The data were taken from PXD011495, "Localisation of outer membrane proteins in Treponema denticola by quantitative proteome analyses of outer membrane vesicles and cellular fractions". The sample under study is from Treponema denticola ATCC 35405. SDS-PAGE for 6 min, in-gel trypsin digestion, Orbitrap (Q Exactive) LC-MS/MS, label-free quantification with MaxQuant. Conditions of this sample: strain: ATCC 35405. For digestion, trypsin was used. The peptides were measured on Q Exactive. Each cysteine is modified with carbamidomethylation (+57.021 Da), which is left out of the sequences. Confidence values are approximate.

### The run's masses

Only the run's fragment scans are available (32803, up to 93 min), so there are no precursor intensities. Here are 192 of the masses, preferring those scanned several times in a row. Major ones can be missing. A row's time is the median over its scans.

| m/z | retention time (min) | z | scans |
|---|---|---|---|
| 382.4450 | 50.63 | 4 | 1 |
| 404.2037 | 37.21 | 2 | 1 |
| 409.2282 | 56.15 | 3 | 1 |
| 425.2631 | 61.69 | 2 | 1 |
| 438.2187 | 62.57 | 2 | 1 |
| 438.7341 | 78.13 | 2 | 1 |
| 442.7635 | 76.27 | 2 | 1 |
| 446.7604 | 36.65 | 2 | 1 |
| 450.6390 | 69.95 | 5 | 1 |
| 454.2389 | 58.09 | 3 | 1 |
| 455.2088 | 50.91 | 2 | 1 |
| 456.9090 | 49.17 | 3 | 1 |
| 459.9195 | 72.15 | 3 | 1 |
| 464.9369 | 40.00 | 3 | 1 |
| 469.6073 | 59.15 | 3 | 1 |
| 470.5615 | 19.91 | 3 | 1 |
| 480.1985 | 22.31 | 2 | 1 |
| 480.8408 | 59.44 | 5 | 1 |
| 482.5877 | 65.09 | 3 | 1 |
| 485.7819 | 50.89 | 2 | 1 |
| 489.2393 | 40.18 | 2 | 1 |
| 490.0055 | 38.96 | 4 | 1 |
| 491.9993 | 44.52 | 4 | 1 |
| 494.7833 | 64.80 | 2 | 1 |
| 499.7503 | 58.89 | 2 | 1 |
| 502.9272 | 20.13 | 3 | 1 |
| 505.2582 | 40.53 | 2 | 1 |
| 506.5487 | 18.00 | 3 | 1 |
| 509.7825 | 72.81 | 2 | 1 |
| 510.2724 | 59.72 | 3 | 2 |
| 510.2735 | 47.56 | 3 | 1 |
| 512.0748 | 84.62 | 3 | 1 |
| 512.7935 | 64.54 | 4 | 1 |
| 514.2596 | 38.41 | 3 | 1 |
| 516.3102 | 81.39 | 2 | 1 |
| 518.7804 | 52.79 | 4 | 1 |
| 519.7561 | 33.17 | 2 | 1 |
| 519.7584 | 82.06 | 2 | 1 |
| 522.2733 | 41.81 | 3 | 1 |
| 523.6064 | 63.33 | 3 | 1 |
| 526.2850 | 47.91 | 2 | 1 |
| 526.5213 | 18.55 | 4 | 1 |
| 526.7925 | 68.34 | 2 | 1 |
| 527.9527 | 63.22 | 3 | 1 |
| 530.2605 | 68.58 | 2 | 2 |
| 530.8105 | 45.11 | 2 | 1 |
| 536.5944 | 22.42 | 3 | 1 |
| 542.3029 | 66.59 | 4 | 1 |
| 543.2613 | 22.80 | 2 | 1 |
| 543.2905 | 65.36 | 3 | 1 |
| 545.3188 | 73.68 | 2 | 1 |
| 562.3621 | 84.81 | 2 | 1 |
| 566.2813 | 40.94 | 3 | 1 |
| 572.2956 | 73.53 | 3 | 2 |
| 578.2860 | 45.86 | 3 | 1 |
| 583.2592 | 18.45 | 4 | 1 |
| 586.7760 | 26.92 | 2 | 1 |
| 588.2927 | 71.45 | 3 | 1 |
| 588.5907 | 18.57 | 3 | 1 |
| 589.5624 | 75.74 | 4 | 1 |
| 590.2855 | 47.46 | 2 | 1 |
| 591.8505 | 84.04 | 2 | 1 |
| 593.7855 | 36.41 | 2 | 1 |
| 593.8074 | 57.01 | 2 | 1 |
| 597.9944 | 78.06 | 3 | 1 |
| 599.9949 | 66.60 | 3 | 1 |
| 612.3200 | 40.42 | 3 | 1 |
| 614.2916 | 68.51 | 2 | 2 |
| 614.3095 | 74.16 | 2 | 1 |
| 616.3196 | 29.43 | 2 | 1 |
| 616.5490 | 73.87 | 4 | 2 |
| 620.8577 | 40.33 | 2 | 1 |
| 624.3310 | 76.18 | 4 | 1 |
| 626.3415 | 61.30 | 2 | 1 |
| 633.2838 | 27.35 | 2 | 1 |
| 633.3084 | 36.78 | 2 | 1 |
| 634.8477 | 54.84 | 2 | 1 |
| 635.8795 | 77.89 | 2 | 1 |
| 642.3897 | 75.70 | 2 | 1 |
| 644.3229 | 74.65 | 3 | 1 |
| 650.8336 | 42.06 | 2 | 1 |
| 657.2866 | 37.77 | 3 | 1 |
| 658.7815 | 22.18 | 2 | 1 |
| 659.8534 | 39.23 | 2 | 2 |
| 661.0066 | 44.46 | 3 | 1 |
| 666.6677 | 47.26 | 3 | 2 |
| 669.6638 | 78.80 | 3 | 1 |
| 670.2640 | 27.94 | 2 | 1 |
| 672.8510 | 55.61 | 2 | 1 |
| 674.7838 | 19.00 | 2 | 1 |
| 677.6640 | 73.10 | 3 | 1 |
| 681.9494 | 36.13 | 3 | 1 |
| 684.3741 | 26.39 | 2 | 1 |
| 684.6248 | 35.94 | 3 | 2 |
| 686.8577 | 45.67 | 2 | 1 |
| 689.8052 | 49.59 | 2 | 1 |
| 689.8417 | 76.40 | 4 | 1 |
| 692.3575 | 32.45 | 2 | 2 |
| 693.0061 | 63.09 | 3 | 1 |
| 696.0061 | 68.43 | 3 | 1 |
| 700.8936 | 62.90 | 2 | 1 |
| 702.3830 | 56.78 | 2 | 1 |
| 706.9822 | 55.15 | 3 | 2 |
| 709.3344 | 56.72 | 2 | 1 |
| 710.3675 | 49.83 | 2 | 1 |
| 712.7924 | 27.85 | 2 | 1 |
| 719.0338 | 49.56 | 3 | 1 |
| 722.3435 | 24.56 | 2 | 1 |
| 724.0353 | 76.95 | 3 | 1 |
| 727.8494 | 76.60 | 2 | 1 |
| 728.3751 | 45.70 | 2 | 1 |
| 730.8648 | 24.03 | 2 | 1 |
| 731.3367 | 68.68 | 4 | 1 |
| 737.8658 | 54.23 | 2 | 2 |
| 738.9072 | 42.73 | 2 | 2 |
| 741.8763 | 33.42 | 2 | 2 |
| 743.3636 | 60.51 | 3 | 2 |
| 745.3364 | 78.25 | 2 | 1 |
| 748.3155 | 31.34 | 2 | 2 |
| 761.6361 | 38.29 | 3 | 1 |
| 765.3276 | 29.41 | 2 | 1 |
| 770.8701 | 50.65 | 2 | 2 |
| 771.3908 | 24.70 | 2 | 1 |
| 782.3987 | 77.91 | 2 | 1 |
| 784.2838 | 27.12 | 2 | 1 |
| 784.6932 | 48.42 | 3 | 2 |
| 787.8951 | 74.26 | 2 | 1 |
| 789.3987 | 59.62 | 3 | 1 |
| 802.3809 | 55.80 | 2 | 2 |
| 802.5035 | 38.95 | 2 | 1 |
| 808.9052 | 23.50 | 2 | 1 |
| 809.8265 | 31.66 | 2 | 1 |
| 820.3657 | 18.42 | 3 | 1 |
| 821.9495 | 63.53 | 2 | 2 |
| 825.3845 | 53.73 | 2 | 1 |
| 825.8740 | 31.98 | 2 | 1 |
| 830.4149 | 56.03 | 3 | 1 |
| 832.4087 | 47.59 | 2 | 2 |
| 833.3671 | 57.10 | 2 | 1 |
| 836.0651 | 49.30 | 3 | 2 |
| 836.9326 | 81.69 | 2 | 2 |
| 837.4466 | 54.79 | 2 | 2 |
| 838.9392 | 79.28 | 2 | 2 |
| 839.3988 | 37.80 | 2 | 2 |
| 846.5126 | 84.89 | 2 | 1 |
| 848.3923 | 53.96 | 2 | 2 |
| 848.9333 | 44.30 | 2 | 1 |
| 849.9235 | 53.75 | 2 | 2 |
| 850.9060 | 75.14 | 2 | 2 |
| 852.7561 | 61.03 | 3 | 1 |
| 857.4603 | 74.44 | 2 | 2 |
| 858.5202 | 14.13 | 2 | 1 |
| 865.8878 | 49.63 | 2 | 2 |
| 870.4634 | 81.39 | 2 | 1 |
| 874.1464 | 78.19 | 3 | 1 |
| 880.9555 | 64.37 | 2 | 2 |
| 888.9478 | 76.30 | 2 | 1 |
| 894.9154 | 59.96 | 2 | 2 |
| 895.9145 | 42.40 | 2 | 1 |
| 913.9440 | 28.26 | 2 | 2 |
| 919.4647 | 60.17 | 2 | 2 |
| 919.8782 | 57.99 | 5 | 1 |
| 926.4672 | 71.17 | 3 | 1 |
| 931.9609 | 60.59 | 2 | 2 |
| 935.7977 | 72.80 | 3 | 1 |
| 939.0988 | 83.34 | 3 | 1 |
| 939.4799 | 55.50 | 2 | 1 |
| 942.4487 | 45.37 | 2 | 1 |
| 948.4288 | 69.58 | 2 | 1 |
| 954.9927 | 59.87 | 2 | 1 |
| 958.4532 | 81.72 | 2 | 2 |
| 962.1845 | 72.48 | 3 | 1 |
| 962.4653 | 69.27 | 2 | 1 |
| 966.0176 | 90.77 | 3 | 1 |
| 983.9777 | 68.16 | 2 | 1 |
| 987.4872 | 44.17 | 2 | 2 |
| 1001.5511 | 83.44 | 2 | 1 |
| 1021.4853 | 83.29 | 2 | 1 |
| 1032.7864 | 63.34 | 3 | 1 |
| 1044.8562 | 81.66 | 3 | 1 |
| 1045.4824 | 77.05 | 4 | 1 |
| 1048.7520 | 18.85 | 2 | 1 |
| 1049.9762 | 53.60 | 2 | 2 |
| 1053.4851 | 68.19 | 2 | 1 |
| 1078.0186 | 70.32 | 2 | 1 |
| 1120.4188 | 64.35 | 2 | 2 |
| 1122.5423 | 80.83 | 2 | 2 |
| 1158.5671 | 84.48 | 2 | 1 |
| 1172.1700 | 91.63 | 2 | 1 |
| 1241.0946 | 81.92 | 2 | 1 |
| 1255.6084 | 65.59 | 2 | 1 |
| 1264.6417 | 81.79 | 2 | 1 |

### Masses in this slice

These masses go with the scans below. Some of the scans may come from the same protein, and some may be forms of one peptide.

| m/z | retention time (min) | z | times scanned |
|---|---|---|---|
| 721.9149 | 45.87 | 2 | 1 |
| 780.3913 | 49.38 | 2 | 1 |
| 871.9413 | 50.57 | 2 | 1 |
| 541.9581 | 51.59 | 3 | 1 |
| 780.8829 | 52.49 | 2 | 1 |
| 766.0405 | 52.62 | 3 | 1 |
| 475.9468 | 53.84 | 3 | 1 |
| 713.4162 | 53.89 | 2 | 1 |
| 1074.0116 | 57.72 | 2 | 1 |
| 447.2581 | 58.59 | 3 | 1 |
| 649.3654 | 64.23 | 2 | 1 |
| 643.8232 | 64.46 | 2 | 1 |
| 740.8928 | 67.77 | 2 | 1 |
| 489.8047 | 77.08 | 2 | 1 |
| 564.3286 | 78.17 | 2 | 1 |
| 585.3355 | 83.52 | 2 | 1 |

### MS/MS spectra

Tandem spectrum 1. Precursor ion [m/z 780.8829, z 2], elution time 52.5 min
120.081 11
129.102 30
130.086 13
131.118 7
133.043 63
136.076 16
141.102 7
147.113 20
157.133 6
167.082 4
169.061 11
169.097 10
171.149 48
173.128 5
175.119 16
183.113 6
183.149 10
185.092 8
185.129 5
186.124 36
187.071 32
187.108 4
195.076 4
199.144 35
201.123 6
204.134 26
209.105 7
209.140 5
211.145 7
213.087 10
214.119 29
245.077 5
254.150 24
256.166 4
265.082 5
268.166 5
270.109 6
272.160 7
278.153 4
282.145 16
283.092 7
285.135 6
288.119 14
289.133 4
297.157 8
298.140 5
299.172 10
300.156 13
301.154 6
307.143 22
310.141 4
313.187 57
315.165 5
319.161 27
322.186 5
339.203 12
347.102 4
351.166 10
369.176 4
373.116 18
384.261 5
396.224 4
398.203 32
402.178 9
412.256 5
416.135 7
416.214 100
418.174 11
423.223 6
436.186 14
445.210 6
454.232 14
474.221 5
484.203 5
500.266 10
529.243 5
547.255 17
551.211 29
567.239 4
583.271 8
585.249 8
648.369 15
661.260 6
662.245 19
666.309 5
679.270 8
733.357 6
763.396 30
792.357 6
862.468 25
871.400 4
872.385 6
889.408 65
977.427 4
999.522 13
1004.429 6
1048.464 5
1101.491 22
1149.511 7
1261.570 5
Call: VVNVTADESVMPN[Deamidated]GK
Confidence: 0.99
Lower-ranked matches: none found
From: Flavoredoxin, putative (TDE_0249, Q73R43)
Peak identities: y1 147.113; y2 204.134; y3 319.161; y4 416.214; y5 547.255; y7 733.357; y9 977.427; y10 1048.464; y11 1149.511; b2 199.144; b3 313.187; b4 412.256; y1-H2O 129.102; y1-NH3 130.086; y2-H2O 186.124; y2-NH3 187.108; y4-H2O 398.203; a2 171.149; a4 384.261; internal VTA-H2O 254.150; internal PN[Deamidated]G 270.109; internal VTA 272.160; internal TAD 288.119; internal NVT-H2O 297.157; internal NVT 315.165

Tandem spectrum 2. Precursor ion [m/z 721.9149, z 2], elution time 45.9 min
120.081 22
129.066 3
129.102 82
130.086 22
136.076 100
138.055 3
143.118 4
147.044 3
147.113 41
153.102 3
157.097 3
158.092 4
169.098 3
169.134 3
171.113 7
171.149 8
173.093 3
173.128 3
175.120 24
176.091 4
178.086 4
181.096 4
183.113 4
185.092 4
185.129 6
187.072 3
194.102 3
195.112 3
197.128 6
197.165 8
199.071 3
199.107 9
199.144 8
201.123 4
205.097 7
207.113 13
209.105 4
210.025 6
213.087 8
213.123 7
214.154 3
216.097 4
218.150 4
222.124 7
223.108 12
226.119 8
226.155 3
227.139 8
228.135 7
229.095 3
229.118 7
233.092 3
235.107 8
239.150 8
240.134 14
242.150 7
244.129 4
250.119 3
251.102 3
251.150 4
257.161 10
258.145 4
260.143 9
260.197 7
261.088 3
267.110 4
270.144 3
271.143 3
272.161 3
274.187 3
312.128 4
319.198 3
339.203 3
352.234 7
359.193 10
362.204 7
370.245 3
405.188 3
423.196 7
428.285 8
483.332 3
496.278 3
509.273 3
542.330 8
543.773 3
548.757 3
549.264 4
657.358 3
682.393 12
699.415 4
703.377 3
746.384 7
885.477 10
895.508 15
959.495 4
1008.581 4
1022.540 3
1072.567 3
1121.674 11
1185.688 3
Call: KQLINVGM[Oxidation]GGPAIK picked at isotope +1
Confidence: 0.99
Lower-ranked matches: none found
From: TldD/PmbA family protein (TDE_1293, Q73N62)
Peak identities: y1 147.113; y2 260.197; y4 428.285; y6 542.330; y8 746.384; y10 959.495; y11 1072.567; y13²⁺ 657.358; b2 257.161; b3 370.245; b4 483.332; y1-H2O 129.102; y1-NH3 130.086; y8-CH4SO 682.393; y11-CH4SO 1008.581; y12-CH4SO 1121.674; b2-H2O 239.150; b2-NH3 240.134; b3-H2O 352.234

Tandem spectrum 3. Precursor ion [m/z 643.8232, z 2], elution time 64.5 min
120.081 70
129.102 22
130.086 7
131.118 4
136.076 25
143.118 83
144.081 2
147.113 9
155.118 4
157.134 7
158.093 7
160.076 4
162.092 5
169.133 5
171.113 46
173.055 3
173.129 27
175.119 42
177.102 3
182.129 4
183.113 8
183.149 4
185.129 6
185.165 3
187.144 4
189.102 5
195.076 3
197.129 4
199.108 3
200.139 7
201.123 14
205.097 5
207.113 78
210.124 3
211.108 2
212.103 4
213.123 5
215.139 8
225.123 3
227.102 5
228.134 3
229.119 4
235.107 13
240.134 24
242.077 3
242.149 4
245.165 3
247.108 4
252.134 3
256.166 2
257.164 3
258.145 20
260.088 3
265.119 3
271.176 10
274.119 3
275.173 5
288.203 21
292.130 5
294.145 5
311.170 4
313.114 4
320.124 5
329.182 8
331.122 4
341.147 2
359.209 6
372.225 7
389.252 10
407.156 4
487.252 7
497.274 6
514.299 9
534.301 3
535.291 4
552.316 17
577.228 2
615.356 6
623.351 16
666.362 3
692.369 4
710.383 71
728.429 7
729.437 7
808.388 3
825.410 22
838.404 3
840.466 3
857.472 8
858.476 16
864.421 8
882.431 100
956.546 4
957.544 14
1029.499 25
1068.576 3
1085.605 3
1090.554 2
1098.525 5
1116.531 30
Call: GLSFGDSAYTLR
Confidence: 0.99
Lower-ranked matches: none found
From: Membrane protein insertase YidC (yidC, Q73JM1)
Peak identities: y1 175.119; y2 288.203; y3 389.252; y4 552.316; y5 623.351; y6 710.383; y7 825.410; y8 882.431; y9 1029.499; y10 1116.531; b2 171.113; b3 258.145; y1-NH3 158.093; y2-NH3 271.176; y3-NH3 372.225; y4-H2O 534.301; y4-NH3 535.291; y6-H2O 692.369; y7-NH3 808.388; y8-H2O 864.421; y10-H2O 1098.525; b3-H2O 240.134; a2 143.118; internal GD 173.055; internal LS-CO 173.129; internal FG-CO 177.102; internal LS-H2O 183.113; internal TL-CO 187.144; internal TL-H2O 197.129; internal LS 201.123; internal FG 205.097; internal SF-CO 207.113; internal TL 215.139; internal SF 235.107; internal GDS-H2O 242.077; internal YT-H2O 247.108; internal GDS 260.088; internal YT 265.119; internal SFG-H2O 274.119; internal SFG 292.130; internal FGD 320.124; internal GDSA 331.122; internal SFGD 407.156; imm F 120.081; imm Y 136.076

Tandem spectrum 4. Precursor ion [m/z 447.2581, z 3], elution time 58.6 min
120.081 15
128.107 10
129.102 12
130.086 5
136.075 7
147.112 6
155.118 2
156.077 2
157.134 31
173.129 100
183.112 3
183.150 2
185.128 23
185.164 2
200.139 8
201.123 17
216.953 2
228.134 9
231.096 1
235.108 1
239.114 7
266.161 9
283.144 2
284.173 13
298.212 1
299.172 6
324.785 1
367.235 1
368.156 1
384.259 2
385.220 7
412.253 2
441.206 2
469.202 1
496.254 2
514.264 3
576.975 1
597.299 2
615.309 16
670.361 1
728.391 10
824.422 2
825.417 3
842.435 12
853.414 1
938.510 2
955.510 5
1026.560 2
Call: SIIALNLTETHK
Confidence: 0.99
Lower-ranked matches: none found
From: Flavoredoxin, putative (TDE_0249, Q73R43)
Peak identities: y1 147.112; y2 284.173; y3 385.220; y4 514.264; y5 615.309; y6 728.391; y7 842.435; y8 955.510; y9 1026.560; b2 201.123; y1-H2O 129.102; y1-NH3 130.086; y2-H2O 266.161; y4-H2O 496.254; y5-H2O 597.299; y7-H2O 824.422; y7-NH3 825.417; b2-H2O 183.112; b4-H2O 367.235; b9-NH3 938.510; a2 173.129; internal IA-CO 157.134; internal IA 185.128; internal LN-CO 200.139; internal LN 228.134; internal TE 231.096; internal TH 239.114; internal IIA 298.212; internal ALN 299.172; internal ETH 368.156; internal IALN 412.253; internal TETH 469.202

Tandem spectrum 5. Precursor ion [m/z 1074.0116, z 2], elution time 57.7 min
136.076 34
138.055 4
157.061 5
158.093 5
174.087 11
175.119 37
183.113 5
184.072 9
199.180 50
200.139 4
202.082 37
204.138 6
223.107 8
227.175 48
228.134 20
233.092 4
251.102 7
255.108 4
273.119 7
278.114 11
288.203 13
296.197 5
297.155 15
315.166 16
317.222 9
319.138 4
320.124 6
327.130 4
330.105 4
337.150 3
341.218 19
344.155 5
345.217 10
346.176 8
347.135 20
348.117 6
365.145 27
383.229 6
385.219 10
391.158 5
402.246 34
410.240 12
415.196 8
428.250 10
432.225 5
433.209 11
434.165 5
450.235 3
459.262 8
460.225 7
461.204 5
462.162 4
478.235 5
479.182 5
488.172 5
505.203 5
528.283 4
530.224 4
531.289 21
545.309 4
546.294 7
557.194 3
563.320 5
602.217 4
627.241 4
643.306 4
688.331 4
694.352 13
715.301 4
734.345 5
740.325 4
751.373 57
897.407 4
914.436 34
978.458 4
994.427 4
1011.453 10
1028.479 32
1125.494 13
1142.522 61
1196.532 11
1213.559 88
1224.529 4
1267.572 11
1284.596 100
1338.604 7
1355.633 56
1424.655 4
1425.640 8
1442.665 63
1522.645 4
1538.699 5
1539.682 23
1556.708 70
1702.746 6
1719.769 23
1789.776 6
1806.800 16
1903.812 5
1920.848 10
Call: ILNSYNSAAANNYGYENLR
Confidence: 0.99
Lower-ranked matches: none found
From: Membrane protein insertase YidC (yidC, Q73JM1)
Peak identities: y1 175.119; y2 288.203; y3 402.246; y4 531.289; y5 694.352; y6 751.373; y7 914.436; y8 1028.479; y9 1142.522; y10 1213.559; y11 1284.596; y12 1355.633; y13 1442.665; y14 1556.708; y15 1719.769; y16 1806.800; y17 1920.848; b2 227.175; b3 341.218; b4 428.250; y1-NH3 158.093; y3-NH3 385.219; y6-NH3 734.345; y7-NH3 897.407; y8-NH3 1011.453; y9-NH3 1125.494; y10-NH3 1196.532; y11-NH3 1267.572; y12-NH3 1338.604; y13-H2O 1424.655; y13-NH3 1425.640; y14-H2O 1538.699; y14-NH3 1539.682; y15-NH3 1702.746; y16-NH3 1789.776; y17-NH3 1903.812; b4-H2O 410.240; b6-NH3 688.331; a2 199.180; internal NS-CO 174.087; internal NS-H2O 184.072; internal LN-CO 200.139; internal NS 202.082; internal SY-CO 223.107; internal LN 228.134; internal SY-H2O 233.092; internal SY 251.102; internal NSA-H2O 255.108; internal NSA 273.119; internal YN 278.114; internal LNS-H2O 297.155; internal LNS 315.166; internal NSAA 344.155; internal NSY-H2O 347.135; internal NSY 365.145; imm Y 136.076

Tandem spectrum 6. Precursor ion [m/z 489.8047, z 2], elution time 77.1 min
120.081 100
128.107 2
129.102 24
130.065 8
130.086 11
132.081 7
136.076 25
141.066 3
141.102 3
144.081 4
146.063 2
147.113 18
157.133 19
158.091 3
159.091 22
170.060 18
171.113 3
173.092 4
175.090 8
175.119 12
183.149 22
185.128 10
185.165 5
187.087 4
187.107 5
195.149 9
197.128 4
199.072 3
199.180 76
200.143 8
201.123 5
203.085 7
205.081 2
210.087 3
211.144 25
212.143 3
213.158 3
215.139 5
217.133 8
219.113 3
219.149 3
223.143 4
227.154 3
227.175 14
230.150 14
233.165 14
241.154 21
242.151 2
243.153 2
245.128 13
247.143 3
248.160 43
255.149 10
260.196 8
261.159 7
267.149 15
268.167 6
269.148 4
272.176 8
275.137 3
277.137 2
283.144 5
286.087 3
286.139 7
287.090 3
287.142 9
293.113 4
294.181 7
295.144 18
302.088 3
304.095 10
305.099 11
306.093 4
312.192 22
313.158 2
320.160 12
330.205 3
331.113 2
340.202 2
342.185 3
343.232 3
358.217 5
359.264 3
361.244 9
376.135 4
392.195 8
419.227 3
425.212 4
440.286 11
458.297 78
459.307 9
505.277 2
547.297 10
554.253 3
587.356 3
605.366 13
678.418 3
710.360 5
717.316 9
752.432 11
Call: IIFFPLTK
Confidence: 0.99
Lower-ranked matches: none found
From: Membrane protein insertase YidC (yidC, Q73JM1)
Peak identities: y1 147.113; y2 248.160; y3 361.244; y4 458.297; y5 605.366; y6 752.432; b2 227.175; y1-H2O 129.102; y1-NH3 130.086; y2-H2O 230.150; y3-H2O 343.232; y4-H2O 440.286; y5-H2O 587.356; y5-H2O²⁺ 294.181; a2 199.180; internal PLT 312.192; internal FFP 392.195; internal IFFP 505.277; imm F 120.081

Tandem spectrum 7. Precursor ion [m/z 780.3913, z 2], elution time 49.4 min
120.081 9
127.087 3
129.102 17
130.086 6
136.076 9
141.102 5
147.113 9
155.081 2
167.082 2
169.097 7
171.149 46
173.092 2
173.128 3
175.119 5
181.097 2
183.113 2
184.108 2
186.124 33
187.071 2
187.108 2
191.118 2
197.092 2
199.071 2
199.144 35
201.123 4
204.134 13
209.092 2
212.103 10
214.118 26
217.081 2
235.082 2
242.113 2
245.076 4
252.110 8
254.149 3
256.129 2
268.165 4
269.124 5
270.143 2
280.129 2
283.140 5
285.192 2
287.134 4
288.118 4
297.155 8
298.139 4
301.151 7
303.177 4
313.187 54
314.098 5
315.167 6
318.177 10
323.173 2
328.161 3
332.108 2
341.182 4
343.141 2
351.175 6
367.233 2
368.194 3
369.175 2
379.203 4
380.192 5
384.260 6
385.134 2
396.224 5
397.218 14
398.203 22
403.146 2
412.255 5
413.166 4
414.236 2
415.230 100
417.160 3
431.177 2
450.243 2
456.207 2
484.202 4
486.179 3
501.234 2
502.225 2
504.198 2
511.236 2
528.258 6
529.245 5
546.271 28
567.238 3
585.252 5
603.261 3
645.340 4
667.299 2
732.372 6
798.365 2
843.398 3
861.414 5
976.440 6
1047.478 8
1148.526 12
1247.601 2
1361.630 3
Compared with scan 1, the neutral mass is about 0.98 Da lighter. Recurring here: that scan's b2, b3, b4, y1 and y2. Shifted by that mass: scan 1's y3 to 318.177, y4 to 415.230, y5 to 546.271, y7 to 732.372, y9 to 976.440.
Call: VVNVTADESVMPNGK
Confidence: 0.99
Lower-ranked matches: none found
From: Flavoredoxin, putative (TDE_0249, Q73R43)
Peak identities: y1 147.113; y2 204.134; y3 318.177; y4 415.230; y5 546.271; y6 645.340; y7 732.372; y8 861.414; y9 976.440; y10 1047.478; y11 1148.526; y12 1247.601; y13 1361.630; b2 199.144; b3 313.187; b4 412.255; y1-H2O 129.102; y1-NH3 130.086; y2-H2O 186.124; y2-NH3 187.108; y3-NH3 301.151; y4-H2O 397.218; y4-NH3 398.203; y5-NH3 529.245; y8-H2O 843.398; a2 171.149; a3 285.192; a4 384.260; internal TA-H2O 155.081; internal TA 173.092; internal VT-CO 173.128; internal VT-H2O 183.113; internal PN-CO 184.108; internal AD 187.071; internal ES-H2O 199.071; internal VT 201.123; internal PN 212.103; internal VN 214.118; internal ES 217.081; internal DE 245.076; internal PNG 269.124; internal TAD 288.118; internal NVT-H2O 297.155; internal DES-H2O 314.098; internal NVT 315.167; internal DES 332.108; internal MPN 343.141; internal ADES 403.146; internal VNVT 414.236; internal TADE 417.160; internal DESV 431.177

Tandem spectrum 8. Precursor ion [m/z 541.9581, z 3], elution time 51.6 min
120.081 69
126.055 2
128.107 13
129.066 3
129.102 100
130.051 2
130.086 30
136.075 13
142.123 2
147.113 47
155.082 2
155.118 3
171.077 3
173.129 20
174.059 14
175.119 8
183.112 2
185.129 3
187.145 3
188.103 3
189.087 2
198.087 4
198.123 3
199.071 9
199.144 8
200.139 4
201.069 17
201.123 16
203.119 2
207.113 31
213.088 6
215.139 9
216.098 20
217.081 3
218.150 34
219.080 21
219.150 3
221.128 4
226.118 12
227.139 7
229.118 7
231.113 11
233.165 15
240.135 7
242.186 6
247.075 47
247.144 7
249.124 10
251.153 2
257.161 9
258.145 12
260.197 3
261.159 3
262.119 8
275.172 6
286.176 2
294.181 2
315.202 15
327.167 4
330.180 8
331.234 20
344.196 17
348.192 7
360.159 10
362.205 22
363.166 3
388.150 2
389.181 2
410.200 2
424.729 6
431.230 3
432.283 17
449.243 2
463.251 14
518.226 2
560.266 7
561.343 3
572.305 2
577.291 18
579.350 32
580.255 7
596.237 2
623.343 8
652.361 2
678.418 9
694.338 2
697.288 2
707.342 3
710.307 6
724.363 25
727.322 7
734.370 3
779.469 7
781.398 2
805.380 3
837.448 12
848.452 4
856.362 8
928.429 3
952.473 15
Call: LKNTDGSETVFTLAK
Confidence: 0.99
Lower-ranked matches: none found
From: Membrane protein insertase YidC (yidC, Q73JM1)
Peak identities: y1 147.113; y2 218.150; y3 331.234; y4 432.283; y5 579.350; y6 678.418; y7 779.469; b2 242.186; b5 572.305; y1-H2O 129.102; y1-NH3 130.086; y2-H2O 200.139; y2-NH3 201.123; y5-H2O 561.343; b9-H2O 928.429; internal TLA 286.176; internal TVF-H2O 330.180; internal FTL-H2O 344.196; internal TVF 348.192; internal FTL 362.205; internal NTDG 388.150; imm F 120.081

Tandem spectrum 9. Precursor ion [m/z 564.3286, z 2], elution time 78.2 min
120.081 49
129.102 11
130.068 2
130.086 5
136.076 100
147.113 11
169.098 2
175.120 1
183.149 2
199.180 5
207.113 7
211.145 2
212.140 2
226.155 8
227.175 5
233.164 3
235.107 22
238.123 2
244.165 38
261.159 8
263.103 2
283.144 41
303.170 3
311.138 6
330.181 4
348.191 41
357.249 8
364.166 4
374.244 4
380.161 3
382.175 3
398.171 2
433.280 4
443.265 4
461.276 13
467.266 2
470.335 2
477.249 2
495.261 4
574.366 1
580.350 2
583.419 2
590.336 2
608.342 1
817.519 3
Call: YFSFIIIPK
Confidence: 0.99
Lower-ranked matches: none found
From: Membrane protein insertase YidC (yidC, Q73JM1)
Peak identities: y1 147.113; y2 244.165; y3 357.249; y4 470.335; y5 583.419; y7 817.519; b2 311.138; b3 398.171; y1-H2O 129.102; y1-NH3 130.086; y2-H2O 226.155; b3-H2O 380.161; a2 283.144; internal IP-CO 183.149; internal II-CO 199.180; internal FS-CO 207.113; internal IP 211.145; internal II 227.175; internal FI-CO 233.164; internal FS 235.107; internal FI 261.159; internal SFI-H2O 330.181; internal SFI 348.191; internal FSF-H2O 364.166; internal FII 374.244; internal FSF 382.175; internal SFII 461.276; internal FSFI 495.261; imm F 120.081; imm Y 136.076

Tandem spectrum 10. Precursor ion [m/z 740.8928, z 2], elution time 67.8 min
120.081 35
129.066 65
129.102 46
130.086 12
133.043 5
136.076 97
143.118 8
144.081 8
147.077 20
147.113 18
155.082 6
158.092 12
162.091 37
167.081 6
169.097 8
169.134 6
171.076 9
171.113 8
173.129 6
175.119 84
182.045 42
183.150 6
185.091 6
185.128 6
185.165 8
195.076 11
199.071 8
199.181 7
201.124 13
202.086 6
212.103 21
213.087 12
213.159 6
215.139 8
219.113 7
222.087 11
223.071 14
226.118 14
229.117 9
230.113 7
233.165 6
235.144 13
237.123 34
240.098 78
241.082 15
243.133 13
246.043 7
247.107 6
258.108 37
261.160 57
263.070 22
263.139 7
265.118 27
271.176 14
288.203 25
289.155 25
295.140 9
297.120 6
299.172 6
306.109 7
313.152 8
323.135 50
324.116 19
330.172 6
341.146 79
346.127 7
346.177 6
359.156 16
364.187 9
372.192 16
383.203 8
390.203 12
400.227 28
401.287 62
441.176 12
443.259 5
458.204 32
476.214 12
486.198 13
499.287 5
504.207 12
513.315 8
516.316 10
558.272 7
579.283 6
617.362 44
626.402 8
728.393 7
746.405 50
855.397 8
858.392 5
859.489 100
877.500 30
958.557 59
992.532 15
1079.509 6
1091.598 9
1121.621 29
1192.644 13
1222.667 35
Call: EQTYVIETDIIR picked at isotope +1
Confidence: 0.99
Lower-ranked matches: none found
From: Membrane protein insertase YidC (yidC, Q73JM1)
Peak identities: y1 175.119; y2 288.203; y3 401.287; y4 516.316; y5 617.362; y6 746.405; y7 859.489; y8 958.557; y9 1121.621; y10 1222.667; b2 258.108; b3 359.156; y1-NH3 158.092; y2-NH3 271.176; y4-NH3 499.287; y6-H2O 728.393; b2-H2O 240.098; b2-NH3 241.082; b3-H2O 341.146; b4-H2O 504.207; a2 230.113; internal VI-CO 185.165; internal DI-CO 201.124; internal VI 213.159; internal IE-CO 215.139; internal DI 229.117; internal YV-CO 235.144; internal TY-CO 237.123; internal IE 243.133; internal TY-H2O 247.107; internal YV 263.139; internal TY 265.118; internal ETD 346.127; internal TYV-H2O 346.177; internal TYV 364.187; imm Y 136.076

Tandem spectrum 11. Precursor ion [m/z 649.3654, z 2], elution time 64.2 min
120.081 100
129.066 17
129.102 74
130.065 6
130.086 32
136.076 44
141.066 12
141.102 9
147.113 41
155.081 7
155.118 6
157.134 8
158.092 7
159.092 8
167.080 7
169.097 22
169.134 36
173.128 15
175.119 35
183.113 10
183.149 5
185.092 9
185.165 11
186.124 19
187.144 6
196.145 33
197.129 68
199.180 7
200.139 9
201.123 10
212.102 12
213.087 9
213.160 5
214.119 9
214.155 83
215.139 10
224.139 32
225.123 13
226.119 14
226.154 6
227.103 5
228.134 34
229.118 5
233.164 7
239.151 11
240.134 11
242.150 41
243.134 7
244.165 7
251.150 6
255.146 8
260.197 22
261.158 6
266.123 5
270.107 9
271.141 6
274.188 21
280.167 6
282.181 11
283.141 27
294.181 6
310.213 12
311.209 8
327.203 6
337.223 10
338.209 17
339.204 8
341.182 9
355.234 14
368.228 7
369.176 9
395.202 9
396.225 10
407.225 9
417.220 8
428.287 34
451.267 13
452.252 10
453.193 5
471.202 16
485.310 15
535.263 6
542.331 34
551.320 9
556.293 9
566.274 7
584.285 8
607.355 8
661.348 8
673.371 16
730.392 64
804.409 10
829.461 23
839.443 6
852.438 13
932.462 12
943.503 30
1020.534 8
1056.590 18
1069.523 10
Call: QLINVGMGGPAIK
Confidence: 0.99
Lower-ranked matches: none found
From: TldD/PmbA family protein (TDE_1293, Q73N62)
Peak identities: y1 147.113; y2 260.197; y4 428.287; y5 485.310; y6 542.331; y7 673.371; y8 730.392; y9 829.461; y10 943.503; y11 1056.590; b2 242.150; b3 355.234; y1-H2O 129.102; y1-NH3 130.086; b2-H2O 224.139; b2-NH3 225.123; b3-H2O 337.223; b3-NH3 338.209; b4-H2O 451.267; b4-NH3 452.252; b5-NH3 551.320; b6-H2O 607.355; b9-H2O 852.438; b11-H2O 1020.534; a2 214.155; internal GGP 212.102; internal GPA 226.119; internal NVG 271.141; internal PAI 282.181; internal GGPA 283.141; internal INV 327.203; internal GPAI 339.204

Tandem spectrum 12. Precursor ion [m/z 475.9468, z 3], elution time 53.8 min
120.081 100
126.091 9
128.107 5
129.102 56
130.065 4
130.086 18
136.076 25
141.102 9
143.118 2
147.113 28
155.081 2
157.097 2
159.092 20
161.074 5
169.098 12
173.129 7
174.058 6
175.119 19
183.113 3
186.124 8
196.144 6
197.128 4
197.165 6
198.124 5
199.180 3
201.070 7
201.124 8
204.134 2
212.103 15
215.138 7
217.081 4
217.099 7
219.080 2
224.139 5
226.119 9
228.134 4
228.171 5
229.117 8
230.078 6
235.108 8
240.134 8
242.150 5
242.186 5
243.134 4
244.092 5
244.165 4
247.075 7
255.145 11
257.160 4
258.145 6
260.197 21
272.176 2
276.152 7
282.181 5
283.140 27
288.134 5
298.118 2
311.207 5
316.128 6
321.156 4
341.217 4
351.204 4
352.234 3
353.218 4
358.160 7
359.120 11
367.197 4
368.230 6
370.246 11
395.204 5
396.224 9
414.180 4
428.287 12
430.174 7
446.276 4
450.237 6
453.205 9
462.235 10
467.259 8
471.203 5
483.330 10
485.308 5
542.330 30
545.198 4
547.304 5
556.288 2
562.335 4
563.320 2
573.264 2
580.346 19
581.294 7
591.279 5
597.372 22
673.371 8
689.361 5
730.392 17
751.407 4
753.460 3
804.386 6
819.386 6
Compared with scan 11, this peptide measures about 128.10 Da heavier. The peaks in common include that scan's y1, y2, y4, y5, y6, y7 and y8. Shifted by that mass: that scan's b2 to 370.246 (b3 here), b3 to 483.330 (b4 here).
Call: KQLINVGMGGPAIK
Confidence: 0.99
Lower-ranked matches: none found
From: TldD/PmbA family protein (TDE_1293, Q73N62)
Peak identities: y1 147.113; y2 260.197; y4 428.287; y5 485.308; y6 542.330; y7 673.371; y8 730.392; b2 257.160; b3 370.246; b4 483.330; b5 597.372; b7 753.460; y1-H2O 129.102; y1-NH3 130.086; y2-H2O 242.186; b2-NH3 240.134; b2-H2O²⁺ 120.081; b3-H2O 352.234; b3-NH3 353.218; b5-NH3 580.346; b7-H2O²⁺ 368.230; internal GGP 212.103; internal GPA 226.119; internal PAI 282.181; internal GGPA 283.140; internal LIN 341.217

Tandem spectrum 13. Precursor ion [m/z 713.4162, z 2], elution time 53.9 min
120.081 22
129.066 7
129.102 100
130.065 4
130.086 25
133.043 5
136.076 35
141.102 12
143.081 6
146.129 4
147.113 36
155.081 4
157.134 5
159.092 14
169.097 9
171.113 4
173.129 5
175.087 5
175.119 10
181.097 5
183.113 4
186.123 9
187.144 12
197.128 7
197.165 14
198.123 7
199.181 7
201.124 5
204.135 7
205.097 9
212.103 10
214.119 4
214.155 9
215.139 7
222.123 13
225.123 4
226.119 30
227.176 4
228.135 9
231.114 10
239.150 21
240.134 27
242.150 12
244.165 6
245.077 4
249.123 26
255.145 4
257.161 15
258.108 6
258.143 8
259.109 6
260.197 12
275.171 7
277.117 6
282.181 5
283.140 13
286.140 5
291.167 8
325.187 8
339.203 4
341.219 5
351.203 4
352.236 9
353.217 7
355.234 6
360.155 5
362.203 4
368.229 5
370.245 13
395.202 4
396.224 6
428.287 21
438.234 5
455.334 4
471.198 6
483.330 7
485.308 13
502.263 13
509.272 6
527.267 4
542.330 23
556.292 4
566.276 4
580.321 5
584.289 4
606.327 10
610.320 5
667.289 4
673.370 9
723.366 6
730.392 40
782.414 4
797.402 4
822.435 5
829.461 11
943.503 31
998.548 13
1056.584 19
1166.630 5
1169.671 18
The same neutral mass as scan 12, in a different charge state and at about the same time. Recurring here: that scan's b4, y1, y2, y4, y5, y6, y7 and y8.
Call: KQLINVGMGGPAIK
Confidence: 0.99
Lower-ranked matches: none found
From: TldD/PmbA family protein (TDE_1293, Q73N62)
Peak identities: y1 147.113; y2 260.197; y4 428.287; y5 485.308; y6 542.330; y7 673.370; y8 730.392; y9 829.461; y10 943.503; y11 1056.584; y12 1169.671; b2 257.161; b3 370.245; b4 483.330; b10 998.548; b12 1166.630; y1-H2O 129.102; y1-NH3 130.086; b2-H2O 239.150; b2-NH3 240.134; b3-H2O 352.236; b3-NH3 353.217; b7-H2O²⁺ 368.229; a4 455.334; internal GGP 212.103; internal GPA 226.119; internal PAI 282.181; internal GGPA 283.140; internal GPAI 339.203; internal LIN 341.219; internal QLI 355.234

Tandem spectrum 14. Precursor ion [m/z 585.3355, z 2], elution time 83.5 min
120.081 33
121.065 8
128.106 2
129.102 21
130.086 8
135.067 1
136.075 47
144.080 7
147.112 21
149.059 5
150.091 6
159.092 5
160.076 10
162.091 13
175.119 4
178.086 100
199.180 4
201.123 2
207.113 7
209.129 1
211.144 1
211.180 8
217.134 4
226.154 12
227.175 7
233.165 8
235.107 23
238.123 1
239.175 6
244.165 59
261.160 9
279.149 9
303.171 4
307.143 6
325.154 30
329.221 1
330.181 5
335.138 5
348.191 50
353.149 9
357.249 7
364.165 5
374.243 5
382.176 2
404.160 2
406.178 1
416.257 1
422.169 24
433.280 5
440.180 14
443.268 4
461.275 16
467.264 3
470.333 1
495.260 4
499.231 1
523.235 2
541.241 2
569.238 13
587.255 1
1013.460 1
Against scan 9, this peptide measures about 42.01 Da heavier. The peaks in common include that scan's y1, y2, y3 and y4. Moved by the same mass: scan 9's b2 to 353.149, b3 to 440.180.
Call: [Acetyl]-YFSFIIIPK
Confidence: 0.90
Lower-ranked matches: none found
From: Membrane protein insertase YidC (yidC, Q73JM1)
Peak identities: y1 147.112; y2 244.165; y3 357.249; y4 470.333; b2 353.149; b3 440.180; y1-H2O 129.102; y1-NH3 130.086; y2-H2O 226.154; b2-H2O 335.138; b3-H2O 422.169; b4-H2O 569.238; a1 178.086; a2 325.154; internal II-CO 199.180; internal FS-CO 207.113; internal IP 211.144; internal II 227.175; internal FI-CO 233.165; internal FS 235.107; internal FI 261.160; internal SFI-H2O 330.181; internal SFI 348.191; internal FSF-H2O 364.165; internal FII 374.243; internal FSF 382.176; internal SFII 461.275; internal FSFI 495.260; imm F 120.081; imm Y 136.075

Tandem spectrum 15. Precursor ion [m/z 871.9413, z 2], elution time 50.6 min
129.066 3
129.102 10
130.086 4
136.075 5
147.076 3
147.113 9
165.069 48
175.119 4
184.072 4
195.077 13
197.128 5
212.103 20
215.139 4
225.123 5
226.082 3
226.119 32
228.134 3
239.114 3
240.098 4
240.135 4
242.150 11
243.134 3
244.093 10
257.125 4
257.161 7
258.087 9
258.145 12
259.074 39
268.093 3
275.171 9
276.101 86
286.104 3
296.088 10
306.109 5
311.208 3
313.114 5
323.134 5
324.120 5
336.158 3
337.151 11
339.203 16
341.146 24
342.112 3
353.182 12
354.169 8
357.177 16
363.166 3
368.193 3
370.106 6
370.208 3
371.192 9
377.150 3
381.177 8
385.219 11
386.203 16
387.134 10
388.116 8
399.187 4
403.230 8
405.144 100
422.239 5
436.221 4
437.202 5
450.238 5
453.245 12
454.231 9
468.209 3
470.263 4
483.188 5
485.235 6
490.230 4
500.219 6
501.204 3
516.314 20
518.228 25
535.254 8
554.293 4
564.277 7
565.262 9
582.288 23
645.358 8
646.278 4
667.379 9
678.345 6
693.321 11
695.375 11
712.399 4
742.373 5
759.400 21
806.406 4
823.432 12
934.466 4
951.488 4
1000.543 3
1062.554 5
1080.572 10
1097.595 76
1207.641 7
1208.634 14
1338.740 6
Call: M[Oxidation]QELQPQINELQQK
Confidence: 0.99
Lower-ranked matches: none found
From: Membrane protein insertase YidC (yidC, Q73JM1)
Peak identities: y1 147.113; y2 275.171; y3 403.230; y4 516.314; y5 645.358; y6 759.400; y8 1000.543; y9 1097.595; y11 1338.740; b2 276.101; b3 405.144; b4 518.228; y1-H2O 129.102; y1-NH3 130.086; y2-H2O 257.161; y2-NH3 258.145; y3-H2O 385.219; y3-NH3 386.203; y6-NH3 742.373; y9-NH3 1080.572; y10-H2O 1207.641; y10-NH3 1208.634; b2-CH4SO 212.103; b2-NH3 259.074; b3-CH4SO 341.146; b3-H2O 387.134; b3-NH3 388.116; b4-CH4SO 454.231; b4-H2O 500.219; b4-NH3 501.204; b5-CH4SO 582.288; a3 377.150; a4 490.230; internal EL-CO 215.139; internal EL-H2O 225.123; internal NE-H2O 226.082; internal QP 226.119; internal IN 228.134; internal LQ 242.150; internal EL 243.134; internal NE 244.093; internal QQ 257.125; internal LQP 339.203; internal QEL-H2O 353.182; internal INE 357.177; internal LQQ 370.208; internal QEL 371.192; internal PQIN 453.245; internal INEL 470.263; internal QINE 485.235; internal PQINEL 695.375

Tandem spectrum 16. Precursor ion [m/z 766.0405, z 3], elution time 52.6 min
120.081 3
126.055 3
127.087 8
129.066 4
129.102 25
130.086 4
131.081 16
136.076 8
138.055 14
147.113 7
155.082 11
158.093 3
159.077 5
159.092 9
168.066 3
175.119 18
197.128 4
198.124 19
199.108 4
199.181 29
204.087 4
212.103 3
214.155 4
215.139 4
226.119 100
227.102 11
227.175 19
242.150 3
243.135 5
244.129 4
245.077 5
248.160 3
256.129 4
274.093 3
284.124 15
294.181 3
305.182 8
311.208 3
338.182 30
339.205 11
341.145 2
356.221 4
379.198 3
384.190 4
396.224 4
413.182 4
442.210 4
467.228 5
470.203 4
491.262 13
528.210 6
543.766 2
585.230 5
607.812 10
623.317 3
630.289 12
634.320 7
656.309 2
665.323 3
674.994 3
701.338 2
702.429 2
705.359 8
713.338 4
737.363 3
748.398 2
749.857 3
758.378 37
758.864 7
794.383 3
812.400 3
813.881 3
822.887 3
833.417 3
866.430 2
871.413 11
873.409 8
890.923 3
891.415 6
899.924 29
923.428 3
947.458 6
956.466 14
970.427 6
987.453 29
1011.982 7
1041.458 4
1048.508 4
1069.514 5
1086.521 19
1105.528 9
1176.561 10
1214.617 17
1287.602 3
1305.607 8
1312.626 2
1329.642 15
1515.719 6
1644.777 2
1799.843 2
Call: SAPQIGPEWDKVNDKYEYR picked at isotope +1
Confidence: 0.99
Lower-ranked matches: none found
From: Membrane protein insertase YidC (yidC, Q73JM1)
Peak identities: y1 175.119; y2 338.182; y3 467.228; y4 630.289; y5 758.378; y6 873.409; y7 987.453; y8 1086.521; y8²⁺ 543.766; y9 1214.617; y9²⁺ 607.812; y10 1329.642; y10²⁺ 665.323; y11 1515.719; y12 1644.777; y12²⁺ 822.887; y13²⁺ 871.413; y14²⁺ 899.924; y15²⁺ 956.466; b2 159.077; b3 256.129; b4 384.190; b15²⁺ 833.417; y1-NH3 158.093; y7-NH3 970.427; y10-NH3 1312.626; y11-NH3²⁺ 749.857; y12-H2O²⁺ 813.881; y14-H2O²⁺ 890.923; y14-NH3²⁺ 891.415; y15-H2O²⁺ 947.458; y16-NH3²⁺ 1011.982; b7-NH3 634.320; a2 131.081; internal GP-CO 127.087; internal GP 155.082; internal PQ-CO 198.124; internal PE-CO 199.108; internal QI-CO 214.155; internal PQ 226.119; internal PE 227.102; internal QI 242.150; internal DK 244.129; internal GPE 284.124; internal PQI 339.205; internal PQIG 396.224; internal PEW 413.182; internal GPEW 470.203; internal PEWD 528.210; imm Y 136.076; imm W 159.092

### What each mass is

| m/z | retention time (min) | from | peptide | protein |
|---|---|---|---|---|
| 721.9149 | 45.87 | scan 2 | KQLINVGM[Oxidation]GGPAIK picked at isotope +1 | TldD/PmbA family protein (Q73N62) |
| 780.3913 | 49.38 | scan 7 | VVNVTADESVMPNGK | Flavoredoxin, putative (Q73R43) |
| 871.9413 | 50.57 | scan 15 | M[Oxidation]QELQPQINELQQK | yidC |
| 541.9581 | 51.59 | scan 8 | LKNTDGSETVFTLAK | yidC |
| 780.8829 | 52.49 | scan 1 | VVNVTADESVMPN[Deamidated]GK | Flavoredoxin, putative (Q73R43) |
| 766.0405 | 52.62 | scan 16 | SAPQIGPEWDKVNDKYEYR picked at isotope +1 | yidC |
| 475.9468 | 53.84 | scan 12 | KQLINVGMGGPAIK | TldD/PmbA family protein (Q73N62) |
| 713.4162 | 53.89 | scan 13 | KQLINVGMGGPAIK | TldD/PmbA family protein (Q73N62) |
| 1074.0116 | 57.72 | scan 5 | ILNSYNSAAANNYGYENLR | yidC |
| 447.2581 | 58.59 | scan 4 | SIIALNLTETHK | Flavoredoxin, putative (Q73R43) |
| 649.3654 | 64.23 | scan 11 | QLINVGMGGPAIK | TldD/PmbA family protein (Q73N62) |
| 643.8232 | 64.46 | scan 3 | GLSFGDSAYTLR | yidC |
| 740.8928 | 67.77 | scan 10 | EQTYVIETDIIR picked at isotope +1 | yidC |
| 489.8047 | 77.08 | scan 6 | IIFFPLTK | yidC |
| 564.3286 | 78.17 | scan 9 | YFSFIIIPK | yidC |
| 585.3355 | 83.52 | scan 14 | [Acetyl]-YFSFIIIPK | yidC |

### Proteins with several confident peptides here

- Scans 1, 4 and 7: 2 peptides of Flavoredoxin, putative (TDE_0249, Q73R43). These scans cover residues 42-53 and 137-151 of its 187 residues.
- Scans 2, 11, 12 and 13: 2 peptides of TldD/PmbA family protein (TDE_1293, Q73N62). These scans cover residues 438-451 of its 460 residues.
- Scans 3, 5, 6, 8, 9, 10, 14, 15 and 16: 8 peptides of Membrane protein insertase YidC (yidC, Q73JM1). These scans cover residues 77-88, 166-180, 205-235, 272-280, 330-348, 393-400 and 409-422 of its 582 residues.